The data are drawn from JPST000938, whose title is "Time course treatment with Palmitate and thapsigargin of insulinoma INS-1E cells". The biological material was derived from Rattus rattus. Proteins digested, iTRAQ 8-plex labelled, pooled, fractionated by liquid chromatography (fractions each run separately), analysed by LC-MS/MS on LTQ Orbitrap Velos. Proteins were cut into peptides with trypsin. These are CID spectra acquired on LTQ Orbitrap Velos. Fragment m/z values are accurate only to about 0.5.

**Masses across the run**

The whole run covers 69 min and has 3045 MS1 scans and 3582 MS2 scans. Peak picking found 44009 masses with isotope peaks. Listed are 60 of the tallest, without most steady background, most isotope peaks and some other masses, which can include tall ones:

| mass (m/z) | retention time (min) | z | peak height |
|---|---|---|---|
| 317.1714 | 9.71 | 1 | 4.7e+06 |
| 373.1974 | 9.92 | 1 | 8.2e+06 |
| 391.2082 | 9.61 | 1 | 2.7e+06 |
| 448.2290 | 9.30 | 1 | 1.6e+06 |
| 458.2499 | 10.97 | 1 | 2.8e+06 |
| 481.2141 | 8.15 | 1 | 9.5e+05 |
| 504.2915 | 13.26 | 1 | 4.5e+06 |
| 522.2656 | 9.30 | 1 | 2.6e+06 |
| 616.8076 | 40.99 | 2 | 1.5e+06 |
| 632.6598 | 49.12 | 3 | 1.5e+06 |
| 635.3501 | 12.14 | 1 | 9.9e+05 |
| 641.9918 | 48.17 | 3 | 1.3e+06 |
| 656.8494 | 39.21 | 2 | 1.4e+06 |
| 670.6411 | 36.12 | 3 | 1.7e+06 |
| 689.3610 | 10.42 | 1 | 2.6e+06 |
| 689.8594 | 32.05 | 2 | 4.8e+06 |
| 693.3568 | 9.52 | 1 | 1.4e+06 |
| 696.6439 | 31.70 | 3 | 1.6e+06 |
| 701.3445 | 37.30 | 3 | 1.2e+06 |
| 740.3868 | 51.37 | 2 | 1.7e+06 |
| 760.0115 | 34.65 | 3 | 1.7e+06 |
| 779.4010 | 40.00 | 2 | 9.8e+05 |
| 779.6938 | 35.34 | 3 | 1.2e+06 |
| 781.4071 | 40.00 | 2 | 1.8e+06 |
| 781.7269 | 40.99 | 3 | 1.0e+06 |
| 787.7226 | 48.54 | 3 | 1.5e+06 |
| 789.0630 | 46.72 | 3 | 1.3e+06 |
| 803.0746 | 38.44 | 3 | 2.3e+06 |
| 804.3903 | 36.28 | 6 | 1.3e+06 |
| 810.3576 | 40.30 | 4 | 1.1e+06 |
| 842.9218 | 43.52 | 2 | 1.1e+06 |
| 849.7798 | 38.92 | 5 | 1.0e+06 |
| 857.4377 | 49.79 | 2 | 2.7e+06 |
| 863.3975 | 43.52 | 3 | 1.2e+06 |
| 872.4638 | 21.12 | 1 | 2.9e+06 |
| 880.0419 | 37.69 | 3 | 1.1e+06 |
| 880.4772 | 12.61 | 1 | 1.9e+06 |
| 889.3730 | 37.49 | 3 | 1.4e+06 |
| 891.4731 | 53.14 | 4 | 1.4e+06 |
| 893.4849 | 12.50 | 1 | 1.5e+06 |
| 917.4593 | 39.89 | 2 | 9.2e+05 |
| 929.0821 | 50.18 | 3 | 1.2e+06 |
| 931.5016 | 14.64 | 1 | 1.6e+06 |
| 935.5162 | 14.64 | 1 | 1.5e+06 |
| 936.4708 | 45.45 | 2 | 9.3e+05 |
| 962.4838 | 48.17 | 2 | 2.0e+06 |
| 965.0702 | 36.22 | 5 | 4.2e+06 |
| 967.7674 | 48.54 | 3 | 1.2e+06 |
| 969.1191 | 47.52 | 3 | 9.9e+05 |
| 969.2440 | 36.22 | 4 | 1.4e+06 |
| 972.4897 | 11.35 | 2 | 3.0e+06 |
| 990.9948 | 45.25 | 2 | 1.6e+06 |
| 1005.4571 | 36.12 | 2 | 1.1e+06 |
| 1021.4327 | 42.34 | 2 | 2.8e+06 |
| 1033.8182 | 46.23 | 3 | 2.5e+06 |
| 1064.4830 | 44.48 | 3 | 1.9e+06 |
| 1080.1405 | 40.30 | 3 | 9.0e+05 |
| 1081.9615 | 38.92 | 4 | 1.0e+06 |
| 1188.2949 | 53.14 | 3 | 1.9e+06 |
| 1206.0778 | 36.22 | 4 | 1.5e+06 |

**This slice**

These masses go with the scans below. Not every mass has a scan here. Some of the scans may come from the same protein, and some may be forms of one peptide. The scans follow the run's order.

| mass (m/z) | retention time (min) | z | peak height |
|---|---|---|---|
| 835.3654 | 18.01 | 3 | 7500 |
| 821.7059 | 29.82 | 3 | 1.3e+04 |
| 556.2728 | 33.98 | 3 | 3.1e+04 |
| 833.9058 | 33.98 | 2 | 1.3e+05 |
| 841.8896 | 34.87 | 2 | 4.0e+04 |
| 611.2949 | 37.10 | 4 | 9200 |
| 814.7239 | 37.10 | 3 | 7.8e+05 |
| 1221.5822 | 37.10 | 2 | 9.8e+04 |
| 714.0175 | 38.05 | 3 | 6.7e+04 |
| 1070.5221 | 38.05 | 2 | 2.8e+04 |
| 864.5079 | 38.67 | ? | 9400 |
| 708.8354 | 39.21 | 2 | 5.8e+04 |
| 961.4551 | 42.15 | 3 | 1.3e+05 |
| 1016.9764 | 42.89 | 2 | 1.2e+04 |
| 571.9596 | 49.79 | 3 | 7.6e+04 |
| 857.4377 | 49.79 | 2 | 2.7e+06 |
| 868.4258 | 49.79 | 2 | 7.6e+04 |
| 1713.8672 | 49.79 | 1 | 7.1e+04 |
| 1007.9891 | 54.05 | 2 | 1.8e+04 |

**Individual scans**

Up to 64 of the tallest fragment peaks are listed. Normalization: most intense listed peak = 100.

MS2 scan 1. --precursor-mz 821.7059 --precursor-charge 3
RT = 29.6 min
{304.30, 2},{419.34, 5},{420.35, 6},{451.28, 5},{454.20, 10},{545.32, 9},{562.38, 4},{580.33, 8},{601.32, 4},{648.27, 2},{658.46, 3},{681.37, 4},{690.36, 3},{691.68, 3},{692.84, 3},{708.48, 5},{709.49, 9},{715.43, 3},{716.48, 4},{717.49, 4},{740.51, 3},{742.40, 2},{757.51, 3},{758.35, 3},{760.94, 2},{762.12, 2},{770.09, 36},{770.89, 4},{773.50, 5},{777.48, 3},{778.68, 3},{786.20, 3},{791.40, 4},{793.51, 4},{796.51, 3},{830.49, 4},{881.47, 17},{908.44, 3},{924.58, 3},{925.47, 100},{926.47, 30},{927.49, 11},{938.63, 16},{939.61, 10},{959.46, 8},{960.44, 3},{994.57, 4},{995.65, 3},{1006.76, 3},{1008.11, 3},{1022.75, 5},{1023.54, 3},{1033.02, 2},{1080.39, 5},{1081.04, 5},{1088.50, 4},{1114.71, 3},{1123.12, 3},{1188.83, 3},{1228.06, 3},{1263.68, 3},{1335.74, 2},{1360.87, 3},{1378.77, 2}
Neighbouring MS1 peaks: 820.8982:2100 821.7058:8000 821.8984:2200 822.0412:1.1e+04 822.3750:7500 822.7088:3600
Sequences that fit:
- [iTRAQ8plex]-NDM[Oxidation]DEPPSGDFGGDEEK[iTRAQ8plex] - 0.99
From: Chromodomain-helicase-DNA-binding protein 4 (Chd4, E9PU01, Rattus norvegicus)
Ion assignments:
- b1+, 419.34
- y1+, 451.28
- y2-H2O+, 562.38
- y2+, 580.33
- b3+, 681.37
- y3+, 709.49
- y12++, 770.09
- b4+, 796.51
- y5+, 881.47
- b5-NH3+, 908.44
- b5+, 925.47
- b5+ M+1, 926.47
- y6+, 938.63
- y6+ M+1, 939.61
- b9+, 1263.68
- b10+, 1378.77

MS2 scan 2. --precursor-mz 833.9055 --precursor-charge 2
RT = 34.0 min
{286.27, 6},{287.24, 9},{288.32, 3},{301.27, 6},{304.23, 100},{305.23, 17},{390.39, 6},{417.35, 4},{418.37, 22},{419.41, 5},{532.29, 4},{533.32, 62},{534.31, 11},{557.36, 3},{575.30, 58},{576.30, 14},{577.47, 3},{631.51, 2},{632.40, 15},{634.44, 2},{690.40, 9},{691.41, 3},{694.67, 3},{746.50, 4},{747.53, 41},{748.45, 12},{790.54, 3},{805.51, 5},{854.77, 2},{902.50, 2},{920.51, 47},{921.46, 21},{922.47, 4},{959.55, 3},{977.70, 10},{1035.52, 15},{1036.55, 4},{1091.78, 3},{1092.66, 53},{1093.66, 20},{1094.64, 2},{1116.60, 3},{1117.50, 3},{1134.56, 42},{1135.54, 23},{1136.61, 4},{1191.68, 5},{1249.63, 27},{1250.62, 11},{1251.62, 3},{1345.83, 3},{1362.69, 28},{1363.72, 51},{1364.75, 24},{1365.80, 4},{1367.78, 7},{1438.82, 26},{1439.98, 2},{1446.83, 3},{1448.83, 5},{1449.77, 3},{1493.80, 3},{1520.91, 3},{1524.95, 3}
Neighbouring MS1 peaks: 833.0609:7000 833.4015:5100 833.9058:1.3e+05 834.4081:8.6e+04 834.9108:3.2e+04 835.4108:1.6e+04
Sequences that fit:
- [iTRAQ8plex]-IDVDTEDVGDER - 0.99
From: Tudor and KH domain-containing protein (Tdrkh, A6K2Q7, Rattus norvegicus)
Ion assignments:
- y2-H2O+, 286.27
- y2-NH3+, 287.24
- y2+, 304.23
- a1+, 390.39
- b1+, 418.37
- b2+, 533.32
- b2+ M+1, 534.31
- y5-H2O+, 557.36
- y5+, 575.30
- y5+ M+1, 576.30
- b3+, 632.40
- y6+, 690.40
- y6+ M+1, 691.41
- b4+, 747.53
- b4+ M+1, 748.45
- y8-H2O+, 902.50
- y8+, 920.51
- y8+ M+1, 921.46
- b6-H2O+, 959.55
- b6+, 977.70
- y9+, 1035.52
- y9+ M+1, 1036.55
- b7+, 1092.66
- b7+ M+1, 1093.66
- y10-H2O+, 1116.60
- y10+, 1134.56
- y10+ M+1, 1135.54
- b8+, 1191.68
- y11+, 1249.63
- y11+ M+1, 1250.62
- b10-H2O+, 1345.83
- b10+, 1363.72
- b10+ M+1, 1364.75

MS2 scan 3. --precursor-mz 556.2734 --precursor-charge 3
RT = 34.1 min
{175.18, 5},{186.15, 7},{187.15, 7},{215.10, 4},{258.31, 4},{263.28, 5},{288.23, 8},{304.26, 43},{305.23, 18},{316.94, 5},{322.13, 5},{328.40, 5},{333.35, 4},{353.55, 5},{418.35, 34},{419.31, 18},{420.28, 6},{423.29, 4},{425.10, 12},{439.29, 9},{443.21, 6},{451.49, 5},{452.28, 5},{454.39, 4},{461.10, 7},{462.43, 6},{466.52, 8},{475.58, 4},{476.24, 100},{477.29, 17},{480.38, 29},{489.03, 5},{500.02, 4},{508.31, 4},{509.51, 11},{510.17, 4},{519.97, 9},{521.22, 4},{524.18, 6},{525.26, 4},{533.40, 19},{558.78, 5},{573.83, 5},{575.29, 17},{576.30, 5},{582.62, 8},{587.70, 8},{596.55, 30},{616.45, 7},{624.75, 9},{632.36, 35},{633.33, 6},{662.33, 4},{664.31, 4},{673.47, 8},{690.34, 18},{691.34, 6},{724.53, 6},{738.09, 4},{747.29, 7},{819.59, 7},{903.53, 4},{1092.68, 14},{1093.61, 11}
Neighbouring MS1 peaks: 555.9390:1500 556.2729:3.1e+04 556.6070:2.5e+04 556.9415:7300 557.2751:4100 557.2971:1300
Same neutral mass as scan 2, in a different charge state and at about the same time. The peaks in common include scan 2's b1+, b2+, b3+, b7+, y2+, y5+ and y6+.
Sequences that fit:
- [iTRAQ8plex]-IDVDTEDVGDER - 0.99
From: Tudor and KH domain-containing protein (Tdrkh, A6K2Q7, Rattus norvegicus)
Ion assignments:
- y1+, 175.18
- y5++, 288.23
- y2+, 304.26
- b1+, 418.35
- y4+, 476.24
- y4+ M+1, 477.29
- b6-H2O++, 480.38
- y9-H2O++, 509.51
- b2+, 533.40
- y5+, 575.29
- y5+ M+1, 576.30
- b8++, 596.55
- b9++, 624.75
- b3+, 632.36
- b3+ M+1, 633.33
- y6+, 690.34
- y6+ M+1, 691.34
- b7+, 1092.68
- b7+ M+1, 1093.61

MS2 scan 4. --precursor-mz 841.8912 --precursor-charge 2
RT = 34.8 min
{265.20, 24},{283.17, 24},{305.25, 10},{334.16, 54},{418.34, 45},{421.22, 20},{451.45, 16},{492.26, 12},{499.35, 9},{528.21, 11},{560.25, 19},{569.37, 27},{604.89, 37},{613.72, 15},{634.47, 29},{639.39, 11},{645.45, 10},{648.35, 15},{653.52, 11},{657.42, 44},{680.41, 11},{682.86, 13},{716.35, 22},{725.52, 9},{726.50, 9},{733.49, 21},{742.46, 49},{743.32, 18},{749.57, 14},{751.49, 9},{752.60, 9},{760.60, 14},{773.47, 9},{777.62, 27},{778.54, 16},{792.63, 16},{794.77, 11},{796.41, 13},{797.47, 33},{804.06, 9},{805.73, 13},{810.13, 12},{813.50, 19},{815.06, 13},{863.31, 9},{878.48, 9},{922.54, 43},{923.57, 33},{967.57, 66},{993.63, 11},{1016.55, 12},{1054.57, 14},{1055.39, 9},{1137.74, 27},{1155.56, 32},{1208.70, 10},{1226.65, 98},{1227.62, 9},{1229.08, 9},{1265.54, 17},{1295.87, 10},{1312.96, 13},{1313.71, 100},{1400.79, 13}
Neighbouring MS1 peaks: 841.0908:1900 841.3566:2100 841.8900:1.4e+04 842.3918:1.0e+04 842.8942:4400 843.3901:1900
Sequences that fit:
- [iTRAQ8plex]-LSEDAM[Oxidation]STASSTY - 0.99
From: Serine/threonine-protein phosphatase 4 regulatory subunit 1 (Ppp4r1, Q8VI02, Rattus norvegicus)
Ion assignments:
- y2-H2O+, 265.20
- y2+, 283.17
- b1+, 418.34
- y5+, 528.21
- b3+, 634.47
- y7+, 716.35
- b4+, 749.57
- y8+, 863.31
- b6+, 967.57
- b7+, 1054.57
- b7+ M+1, 1055.39
- b8+, 1155.56
- b9-H2O+, 1208.70
- b9+, 1226.65
- b9+ M+1, 1227.62
- y12+, 1265.54
- b10+, 1313.71
- b11+, 1400.79

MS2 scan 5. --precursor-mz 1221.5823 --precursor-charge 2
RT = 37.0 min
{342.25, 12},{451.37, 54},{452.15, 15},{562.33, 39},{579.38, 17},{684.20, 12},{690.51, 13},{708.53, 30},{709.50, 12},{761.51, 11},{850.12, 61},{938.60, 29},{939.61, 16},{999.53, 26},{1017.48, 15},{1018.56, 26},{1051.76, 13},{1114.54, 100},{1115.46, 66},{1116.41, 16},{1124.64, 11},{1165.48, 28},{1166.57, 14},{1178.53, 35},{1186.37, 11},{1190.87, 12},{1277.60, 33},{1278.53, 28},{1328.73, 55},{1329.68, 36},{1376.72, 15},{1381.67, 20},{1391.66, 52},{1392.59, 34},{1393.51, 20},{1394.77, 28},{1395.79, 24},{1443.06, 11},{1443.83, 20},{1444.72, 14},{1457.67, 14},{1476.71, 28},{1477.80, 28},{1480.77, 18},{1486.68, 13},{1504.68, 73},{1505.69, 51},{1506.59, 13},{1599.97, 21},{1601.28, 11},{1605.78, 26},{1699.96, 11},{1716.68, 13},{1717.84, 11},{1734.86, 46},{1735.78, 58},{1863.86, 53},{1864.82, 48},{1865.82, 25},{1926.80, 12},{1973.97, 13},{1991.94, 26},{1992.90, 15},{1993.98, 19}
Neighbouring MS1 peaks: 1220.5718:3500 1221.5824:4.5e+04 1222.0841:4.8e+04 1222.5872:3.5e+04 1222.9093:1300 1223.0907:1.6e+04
Sequences that fit:
- [Acetyl]-AQEEEDVRDYNLTEEQK[iTRAQ8plex] - 0.99
From: Protein archease (Zbtb8os, A0ABK0LUJ7, Rattus norvegicus)
Ion assignments:
- y1+, 451.37
- y2+, 579.38
- y3-H2O+, 690.51
- y3+, 708.53
- y3+ M+1, 709.50
- y11++, 850.12
- y5+, 938.60
- y5+ M+1, 939.61
- b8+, 999.53
- y6+, 1051.76
- b9+, 1114.54
- b9+ M+1, 1115.46
- b10+, 1277.60
- b10+ M+1, 1278.53
- y8+, 1328.73
- y8+ M+1, 1329.68
- b11+, 1391.66
- b11+ M+1, 1392.59
- y9+, 1443.83
- y9+ M+1, 1444.72
- a12+, 1476.71
- b12-H2O+, 1486.68
- b12+, 1504.68
- b12+ M+1, 1505.69
- y10+, 1599.97
- b13+, 1605.78
- b14+, 1734.86
- b14+ M+1, 1735.78
- b15+, 1863.86
- b15+ M+1, 1864.82
- b16-H2O+, 1973.97
- b16+, 1991.94
- b16+ M+1, 1992.90

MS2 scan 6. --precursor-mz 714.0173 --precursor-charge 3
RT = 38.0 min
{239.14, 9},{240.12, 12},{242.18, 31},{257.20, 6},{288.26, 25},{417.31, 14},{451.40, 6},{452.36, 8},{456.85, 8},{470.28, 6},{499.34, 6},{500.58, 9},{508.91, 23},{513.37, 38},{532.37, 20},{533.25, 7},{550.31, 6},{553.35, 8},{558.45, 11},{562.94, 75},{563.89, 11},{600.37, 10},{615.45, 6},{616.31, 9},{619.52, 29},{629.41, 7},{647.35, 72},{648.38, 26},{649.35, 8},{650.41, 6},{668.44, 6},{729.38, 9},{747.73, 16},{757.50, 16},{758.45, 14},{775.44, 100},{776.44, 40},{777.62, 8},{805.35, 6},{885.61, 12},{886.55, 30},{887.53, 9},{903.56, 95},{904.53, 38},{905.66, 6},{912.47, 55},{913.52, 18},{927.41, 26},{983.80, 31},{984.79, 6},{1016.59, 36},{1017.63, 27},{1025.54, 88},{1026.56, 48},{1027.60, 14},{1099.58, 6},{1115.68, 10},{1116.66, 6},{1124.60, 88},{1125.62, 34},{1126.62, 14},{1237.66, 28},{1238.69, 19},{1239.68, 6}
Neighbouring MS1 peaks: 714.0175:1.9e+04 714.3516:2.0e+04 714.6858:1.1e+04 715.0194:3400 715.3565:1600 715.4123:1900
Sequences that fit:
- [iTRAQ8plex]-TM[Oxidation]DEDIVIQQDDEIR - 0.99
From: DNA-directed RNA polymerase II subunit RPB7 (Polr2g, P62489, Rattus norvegicus)
Ion assignments:
- y2+, 288.26
- y3+, 417.31
- y7++, 452.36
- b5++, 456.85
- y8++, 508.91
- b6++, 513.37
- y4+, 532.37
- y4+ M+1, 533.25
- b2+, 553.35
- y9++, 558.45
- b7++, 562.94
- b8++, 619.52
- y5-H2O+, 629.41
- y5+, 647.35
- y5+ M+1, 648.38
- b3+, 668.44
- b10++, 747.73
- y6-H2O+, 757.50
- y6+, 775.44
- y6+ M+1, 776.44
- y7+, 903.56
- y7+ M+1, 904.53
- b5+, 912.47
- b5+ M+1, 913.52
- b13++, 927.41
- b14++, 983.80
- y8+, 1016.59
- y8+ M+1, 1017.63
- b6+, 1025.54
- b6+ M+1, 1026.56
- y9+, 1115.68
- y9+ M+1, 1116.66
- b7+, 1124.60
- b7+ M+1, 1125.62
- b8+, 1237.66
- b8+ M+1, 1238.69

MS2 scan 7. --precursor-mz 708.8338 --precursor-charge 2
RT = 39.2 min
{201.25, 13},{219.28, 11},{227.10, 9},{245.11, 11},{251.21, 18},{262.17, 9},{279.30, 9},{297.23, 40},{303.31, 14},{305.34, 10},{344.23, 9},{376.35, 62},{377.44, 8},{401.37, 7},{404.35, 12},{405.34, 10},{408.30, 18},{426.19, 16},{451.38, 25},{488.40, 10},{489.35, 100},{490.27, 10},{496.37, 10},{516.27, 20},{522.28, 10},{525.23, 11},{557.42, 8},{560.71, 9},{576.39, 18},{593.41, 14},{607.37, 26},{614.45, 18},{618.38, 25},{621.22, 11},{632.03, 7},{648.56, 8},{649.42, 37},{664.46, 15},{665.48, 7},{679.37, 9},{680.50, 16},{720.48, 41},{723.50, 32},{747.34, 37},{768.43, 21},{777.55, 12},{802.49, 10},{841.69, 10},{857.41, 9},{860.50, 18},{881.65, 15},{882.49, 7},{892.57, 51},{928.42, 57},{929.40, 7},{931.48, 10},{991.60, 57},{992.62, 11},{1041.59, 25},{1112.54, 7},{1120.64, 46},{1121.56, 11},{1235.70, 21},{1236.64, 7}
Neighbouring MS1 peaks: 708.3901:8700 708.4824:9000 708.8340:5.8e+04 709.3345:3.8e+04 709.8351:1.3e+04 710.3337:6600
Sequences that fit:
- [iTRAQ8plex]-AIC[Carbamidomethyl]AGDVEDY - 0.99
From: Annexin A10 (Anxa10, A0ABK0L9T9, Rattus norvegicus)
Ion assignments:
- y2+, 297.23
- b1+, 376.35
- b1+ M+1, 377.44
- y3-H2O+, 408.30
- y3+, 426.19
- b2+, 489.35
- b2+ M+1, 490.27
- y4+, 525.23
- b3+, 649.42
- y6-H2O+, 679.37
- b4+, 720.48
- y7+, 768.43
- b5+, 777.55
- b6+, 892.57
- y8+, 928.42
- y8+ M+1, 929.40
- b7+, 991.60
- b7+ M+1, 992.62
- y9+, 1041.59
- b8+, 1120.64
- b8+ M+1, 1121.56
- b9+, 1235.70
- b9+ M+1, 1236.64

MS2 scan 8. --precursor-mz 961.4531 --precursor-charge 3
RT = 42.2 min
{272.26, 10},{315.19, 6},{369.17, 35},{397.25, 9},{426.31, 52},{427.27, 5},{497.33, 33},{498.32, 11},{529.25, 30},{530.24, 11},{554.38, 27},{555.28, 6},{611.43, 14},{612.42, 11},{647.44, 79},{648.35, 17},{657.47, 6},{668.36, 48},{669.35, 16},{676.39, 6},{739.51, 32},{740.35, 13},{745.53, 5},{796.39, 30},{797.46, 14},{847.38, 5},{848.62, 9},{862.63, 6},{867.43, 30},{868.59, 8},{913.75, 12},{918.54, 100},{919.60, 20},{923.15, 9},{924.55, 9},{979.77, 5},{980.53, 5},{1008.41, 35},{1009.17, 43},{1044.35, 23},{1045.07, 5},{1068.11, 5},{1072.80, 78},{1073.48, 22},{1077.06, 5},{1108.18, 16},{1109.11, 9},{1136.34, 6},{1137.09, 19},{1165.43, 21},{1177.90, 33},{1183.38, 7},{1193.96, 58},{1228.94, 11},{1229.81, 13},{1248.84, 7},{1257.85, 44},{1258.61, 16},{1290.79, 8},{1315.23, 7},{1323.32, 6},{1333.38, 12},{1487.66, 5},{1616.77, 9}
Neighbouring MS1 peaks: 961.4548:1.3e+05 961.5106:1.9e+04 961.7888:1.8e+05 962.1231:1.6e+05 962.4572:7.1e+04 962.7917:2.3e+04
Sequences that fit:
- [Acetyl]-AAALGAGGGAGAGDDDFDQFDK[iTRAQ8plex]PGAER - 0.99
From: RNA-binding protein 33 (Rbm33, D3ZTA8, Rattus norvegicus)
Ion assignments:
- b4+, 369.17
- b5+, 426.31
- b5+ M+1, 427.27
- b6+, 497.33
- b6+ M+1, 498.32
- y5+, 529.25
- y5+ M+1, 530.24
- b7+, 554.38
- b7+ M+1, 555.28
- b8+, 611.43
- b9+, 668.36
- b9+ M+1, 669.35
- y9++, 676.39
- b10+ or y18+++, 739.51
- b11+, 796.39
- b11+ M+1, 797.46
- b12+, 867.43
- b12+ M+1, 868.59
- b13+, 924.55
- y15++, 1008.41
- y16++, 1044.35
- y17++, 1072.80
- y18++, 1108.18
- y20++, 1165.43
- b22++, 1177.90
- y21++, 1193.96
- y22++, 1228.94
- y23++, 1257.85

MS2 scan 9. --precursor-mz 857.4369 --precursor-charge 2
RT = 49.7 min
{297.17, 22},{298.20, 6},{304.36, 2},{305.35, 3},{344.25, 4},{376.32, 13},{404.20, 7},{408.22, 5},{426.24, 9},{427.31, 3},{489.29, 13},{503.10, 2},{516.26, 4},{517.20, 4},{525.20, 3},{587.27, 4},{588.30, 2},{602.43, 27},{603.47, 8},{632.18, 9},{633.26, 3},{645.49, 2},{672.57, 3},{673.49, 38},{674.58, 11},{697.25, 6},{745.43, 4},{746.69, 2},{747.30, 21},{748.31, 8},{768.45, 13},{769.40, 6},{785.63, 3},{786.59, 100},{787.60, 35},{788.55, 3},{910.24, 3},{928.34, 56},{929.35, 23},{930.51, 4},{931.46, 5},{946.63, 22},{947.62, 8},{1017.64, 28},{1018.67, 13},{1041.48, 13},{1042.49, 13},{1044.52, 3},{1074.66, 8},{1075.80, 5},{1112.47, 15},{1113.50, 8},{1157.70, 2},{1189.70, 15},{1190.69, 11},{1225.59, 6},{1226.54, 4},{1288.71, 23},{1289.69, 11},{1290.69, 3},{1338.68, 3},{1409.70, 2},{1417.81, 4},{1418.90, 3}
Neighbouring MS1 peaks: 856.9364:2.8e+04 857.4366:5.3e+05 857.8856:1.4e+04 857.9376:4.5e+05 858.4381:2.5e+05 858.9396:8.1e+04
Compared with scan 7, this peptide measures about 297.21 Da heavier. The peaks in common include that scan's b1+, b2+, y2+, y3+, y4+, y8+ and y9+. Moved by the same mass: scan 7's b3+ to 946.63 (b6+ here), b4+ to 1017.64 (b7+ here), b5+ to 1074.66 (b8+ here), b6+ to 1189.70 (b9+ here), b7+ to 1288.71 (b10+ here).
Sequences that fit:
- [iTRAQ8plex]-ALLAIC[Carbamidomethyl]AGDVEDY - 0.99
From: Annexin A10 (Anxa10, A0ABK0L9T9, Rattus norvegicus)
Ion assignments:
- y2+, 297.17
- b1+, 376.32
- y3-H2O+, 408.22
- y3+, 426.24
- y3+ M+1, 427.31
- b2+, 489.29
- y4+, 525.20
- b3+, 602.43
- b3+ M+1, 603.47
- a4+, 645.49
- b4+, 673.49
- b4+ M+1, 674.58
- y6+, 697.25
- y7+ or b5-H2O+, 768.45
- b5+, 786.59
- b5+ M+1, 787.60
- y8+, 928.34
- y8+ M+1, 929.35
- b6+, 946.63
- b6+ M+1, 947.62
- b7+, 1017.64
- b7+ M+1, 1018.67
- y9+, 1041.48
- b8+, 1074.66
- b8+ M+1, 1075.80
- y10+, 1112.47
- y10+ M+1, 1113.50
- b9+, 1189.70
- b9+ M+1, 1190.69
- y11+, 1225.59
- y11+ M+1, 1226.54
- b10+, 1288.71
- b10+ M+1, 1289.69
- y12+, 1338.68
- b11+, 1417.81
- b11+ M+1, 1418.90

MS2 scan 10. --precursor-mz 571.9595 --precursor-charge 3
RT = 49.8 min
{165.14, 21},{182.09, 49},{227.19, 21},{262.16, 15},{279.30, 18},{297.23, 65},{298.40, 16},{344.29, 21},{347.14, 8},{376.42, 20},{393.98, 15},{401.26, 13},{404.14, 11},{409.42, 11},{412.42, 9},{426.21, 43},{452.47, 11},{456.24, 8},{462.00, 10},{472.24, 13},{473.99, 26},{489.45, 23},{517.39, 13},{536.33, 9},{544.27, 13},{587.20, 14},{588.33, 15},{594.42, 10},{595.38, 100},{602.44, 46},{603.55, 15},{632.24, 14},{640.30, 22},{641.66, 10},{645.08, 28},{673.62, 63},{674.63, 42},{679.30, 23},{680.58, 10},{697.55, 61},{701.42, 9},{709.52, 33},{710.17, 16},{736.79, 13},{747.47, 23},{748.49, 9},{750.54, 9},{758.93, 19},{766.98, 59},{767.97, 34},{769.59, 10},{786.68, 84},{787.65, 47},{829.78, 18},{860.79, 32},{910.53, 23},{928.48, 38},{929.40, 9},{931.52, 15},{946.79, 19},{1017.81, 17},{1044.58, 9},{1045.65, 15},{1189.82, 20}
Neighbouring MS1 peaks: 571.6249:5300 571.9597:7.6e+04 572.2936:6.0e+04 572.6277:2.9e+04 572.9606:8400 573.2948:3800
The same neutral mass as scan 9, in a different charge state and at about the same time. Shared peaks include that scan's b5+, b6+, b7+, b9+, y2+, y3+, y6+ and y8+.
Sequences that fit:
- [iTRAQ8plex]-ALLAIC[Carbamidomethyl]AGDVEDY - 0.99
From: Annexin A10 (Anxa10, A0ABK0L9T9, Rattus norvegicus)
Ion assignments:
- y1+, 182.09
- y2-H2O+, 279.30
- y2+, 297.23
- b1+, 376.42
- y3+, 426.21
- b6++, 473.99
- b2+, 489.45
- b9++, 595.38
- b3+, 602.44
- b3+ M+1, 603.55
- y5+, 640.30
- b10++, 645.08
- b4+, 673.62
- y6+, 697.55
- b11++, 709.52
- b12++, 766.98
- b5+, 786.68
- b5+ M+1, 787.65
- y8+, 928.48
- y8+ M+1, 929.40
- b6+, 946.79
- b7+, 1017.81
- b9+, 1189.82

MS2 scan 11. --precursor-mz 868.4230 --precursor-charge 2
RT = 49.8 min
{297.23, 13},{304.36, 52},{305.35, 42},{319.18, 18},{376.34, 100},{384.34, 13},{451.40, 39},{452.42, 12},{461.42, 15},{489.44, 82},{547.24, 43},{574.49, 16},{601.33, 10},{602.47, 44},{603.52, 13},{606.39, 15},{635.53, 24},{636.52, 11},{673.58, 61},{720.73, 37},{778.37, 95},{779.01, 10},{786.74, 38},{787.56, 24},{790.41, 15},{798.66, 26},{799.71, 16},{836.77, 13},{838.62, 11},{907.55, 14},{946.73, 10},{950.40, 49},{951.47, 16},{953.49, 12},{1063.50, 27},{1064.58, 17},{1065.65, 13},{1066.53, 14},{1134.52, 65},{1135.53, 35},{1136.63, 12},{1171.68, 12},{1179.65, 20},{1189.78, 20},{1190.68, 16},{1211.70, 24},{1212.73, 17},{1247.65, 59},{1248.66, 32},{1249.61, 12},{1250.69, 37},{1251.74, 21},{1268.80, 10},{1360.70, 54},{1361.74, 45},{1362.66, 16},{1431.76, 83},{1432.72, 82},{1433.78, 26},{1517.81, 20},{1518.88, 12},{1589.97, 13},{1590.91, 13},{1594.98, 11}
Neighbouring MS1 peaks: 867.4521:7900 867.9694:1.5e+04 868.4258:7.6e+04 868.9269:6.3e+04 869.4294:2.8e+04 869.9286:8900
Compared with scan 9, the neutral mass is about 21.97 Da heavier. Recurring here: scan 9's b1+, b2+, b3+, b4+, b5+, b6+ and y2+. Shifted by that mass: scan 9's b9+ to 1211.70, y8+ to 950.40, y9+ to 1063.50, y10+ to 1134.52, y11+ to 1247.65.
Sequences that fit:
- [iTRAQ8plex]-ALLAIC[Carbamidomethyl]AGDVEDY, carrying a sodium ion in place of a proton (+21.982 Da) at an undetermined site - 0.90
From: Annexin A10 (Anxa10, A0ABK0L9T9, Rattus norvegicus)
Ion assignments:
- y2+, 297.23
- b1+, 376.34
- a2+, 461.42
- b2+, 489.44
- a3+, 574.49
- b3+, 602.47
- b3+ M+1, 603.52
- b4+, 673.58
- b5+, 786.74
- b5+ M+1, 787.56
- y7+, 790.41
- b6+, 946.73
- y8+, 950.40
- y8+ M+1, 951.47
- y9+, 1063.50
- y9+ M+1, 1064.58
- y10+, 1134.52
- y10+ M+1, 1135.53
- b9+, 1211.70
- b9+ M+1, 1212.73
- y11+, 1247.65
- y11+ M+1, 1248.66
- y12+, 1360.70
- y12+ M+1, 1361.74

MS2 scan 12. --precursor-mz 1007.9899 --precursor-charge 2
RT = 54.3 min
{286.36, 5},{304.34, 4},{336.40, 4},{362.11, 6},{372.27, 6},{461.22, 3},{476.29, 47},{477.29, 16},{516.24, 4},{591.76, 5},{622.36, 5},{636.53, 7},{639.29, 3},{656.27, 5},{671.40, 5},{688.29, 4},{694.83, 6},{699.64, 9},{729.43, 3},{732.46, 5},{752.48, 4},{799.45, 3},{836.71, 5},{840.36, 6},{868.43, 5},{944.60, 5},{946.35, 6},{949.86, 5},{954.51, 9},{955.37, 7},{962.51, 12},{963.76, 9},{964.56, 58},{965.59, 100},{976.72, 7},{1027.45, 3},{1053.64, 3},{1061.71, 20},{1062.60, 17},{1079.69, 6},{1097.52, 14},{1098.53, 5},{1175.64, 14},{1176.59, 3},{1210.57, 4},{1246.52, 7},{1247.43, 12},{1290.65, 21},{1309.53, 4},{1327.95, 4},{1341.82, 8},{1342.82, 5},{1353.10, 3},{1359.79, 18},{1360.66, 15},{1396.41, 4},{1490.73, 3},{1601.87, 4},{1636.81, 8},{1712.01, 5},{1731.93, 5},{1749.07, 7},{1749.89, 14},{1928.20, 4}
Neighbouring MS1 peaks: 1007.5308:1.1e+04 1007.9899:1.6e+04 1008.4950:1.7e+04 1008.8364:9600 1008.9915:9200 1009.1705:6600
Sequences that fit:
- [iTRAQ8plex]-NNSNDIVNAIM[Oxidation]ELTM[Oxidation] - 0.90
From: Nascent polypeptide associated complex subunit alpha (Naca, M0R9L0, Rattus norvegicus)
Ion assignments:
- b2-NH3+, 516.24
- y5-NH3+, 639.29
- y5+, 656.27
- y7+, 840.36
- b6-H2O+, 944.60
- y8+, 954.51
- b6+, 962.51
- y9+, 1053.64
- b7+, 1061.71
- b7+ M+1, 1062.60
- b8+, 1175.64
- b8+ M+1, 1176.59
- b10-H2O+, 1341.82
- b10+, 1359.79
- b10+ M+1, 1360.66
- b13-NH3+, 1731.93
- b13+, 1749.07

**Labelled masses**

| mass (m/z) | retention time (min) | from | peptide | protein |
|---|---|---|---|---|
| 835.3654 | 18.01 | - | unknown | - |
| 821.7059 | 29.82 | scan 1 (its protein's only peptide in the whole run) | [iTRAQ8plex]-NDM[Oxidation]DEPPSGDFGGDEEK[iTRAQ8plex] | Chd4 (rests on one peptide) |
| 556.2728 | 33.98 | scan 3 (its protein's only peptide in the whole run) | [iTRAQ8plex]-IDVDTEDVGDER | Tdrkh (rests on one peptide) |
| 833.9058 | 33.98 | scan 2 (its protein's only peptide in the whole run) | [iTRAQ8plex]-IDVDTEDVGDER | Tdrkh (rests on one peptide) |
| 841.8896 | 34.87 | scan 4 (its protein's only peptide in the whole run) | [iTRAQ8plex]-LSEDAM[Oxidation]STASSTY | Ppp4r1 (rests on one peptide) |
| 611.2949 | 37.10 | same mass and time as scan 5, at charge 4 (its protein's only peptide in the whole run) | [Acetyl]-AQEEEDVRDYNLTEEQK[iTRAQ8plex] | Zbtb8os (rests on one peptide) |
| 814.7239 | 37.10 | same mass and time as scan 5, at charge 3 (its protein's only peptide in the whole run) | [Acetyl]-AQEEEDVRDYNLTEEQK[iTRAQ8plex] | Zbtb8os (rests on one peptide) |
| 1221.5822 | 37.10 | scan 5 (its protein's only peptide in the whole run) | [Acetyl]-AQEEEDVRDYNLTEEQK[iTRAQ8plex] | Zbtb8os (rests on one peptide) |
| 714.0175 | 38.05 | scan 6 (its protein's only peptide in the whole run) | [iTRAQ8plex]-TM[Oxidation]DEDIVIQQDDEIR | Polr2g (rests on one peptide) |
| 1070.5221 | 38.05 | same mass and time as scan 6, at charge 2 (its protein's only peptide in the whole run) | [iTRAQ8plex]-TM[Oxidation]DEDIVIQQDDEIR | Polr2g (rests on one peptide) |
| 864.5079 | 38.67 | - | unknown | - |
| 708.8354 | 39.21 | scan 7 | [iTRAQ8plex]-AIC[Carbamidomethyl]AGDVEDY | Anxa10 |
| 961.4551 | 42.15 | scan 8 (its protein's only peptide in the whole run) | [Acetyl]-AAALGAGGGAGAGDDDFDQFDK[iTRAQ8plex]PGAER | Rbm33 (rests on one peptide) |
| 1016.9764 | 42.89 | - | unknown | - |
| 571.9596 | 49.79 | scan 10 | [iTRAQ8plex]-ALLAIC[Carbamidomethyl]AGDVEDY | Anxa10 |
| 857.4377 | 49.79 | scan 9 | [iTRAQ8plex]-ALLAIC[Carbamidomethyl]AGDVEDY | Anxa10 |
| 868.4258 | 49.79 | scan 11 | [iTRAQ8plex]-ALLAIC[Carbamidomethyl]AGDVEDY, carrying a sodium ion in place of a proton (+21.982 Da) at an undetermined site | Anxa10 |
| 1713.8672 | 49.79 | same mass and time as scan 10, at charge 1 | [iTRAQ8plex]-ALLAIC[Carbamidomethyl]AGDVEDY | Anxa10 |
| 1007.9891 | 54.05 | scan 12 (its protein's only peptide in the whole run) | [iTRAQ8plex]-NNSNDIVNAIM[Oxidation]ELTM[Oxidation] | Naca (rests on one peptide) |

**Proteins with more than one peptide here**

- Scans 7, 9, 10 and 11: 2 peptides of Annexin A10 (Anxa10, A0ABK0L9T9, Rattus norvegicus). These scans cover residues 317-329 of its 329 residues.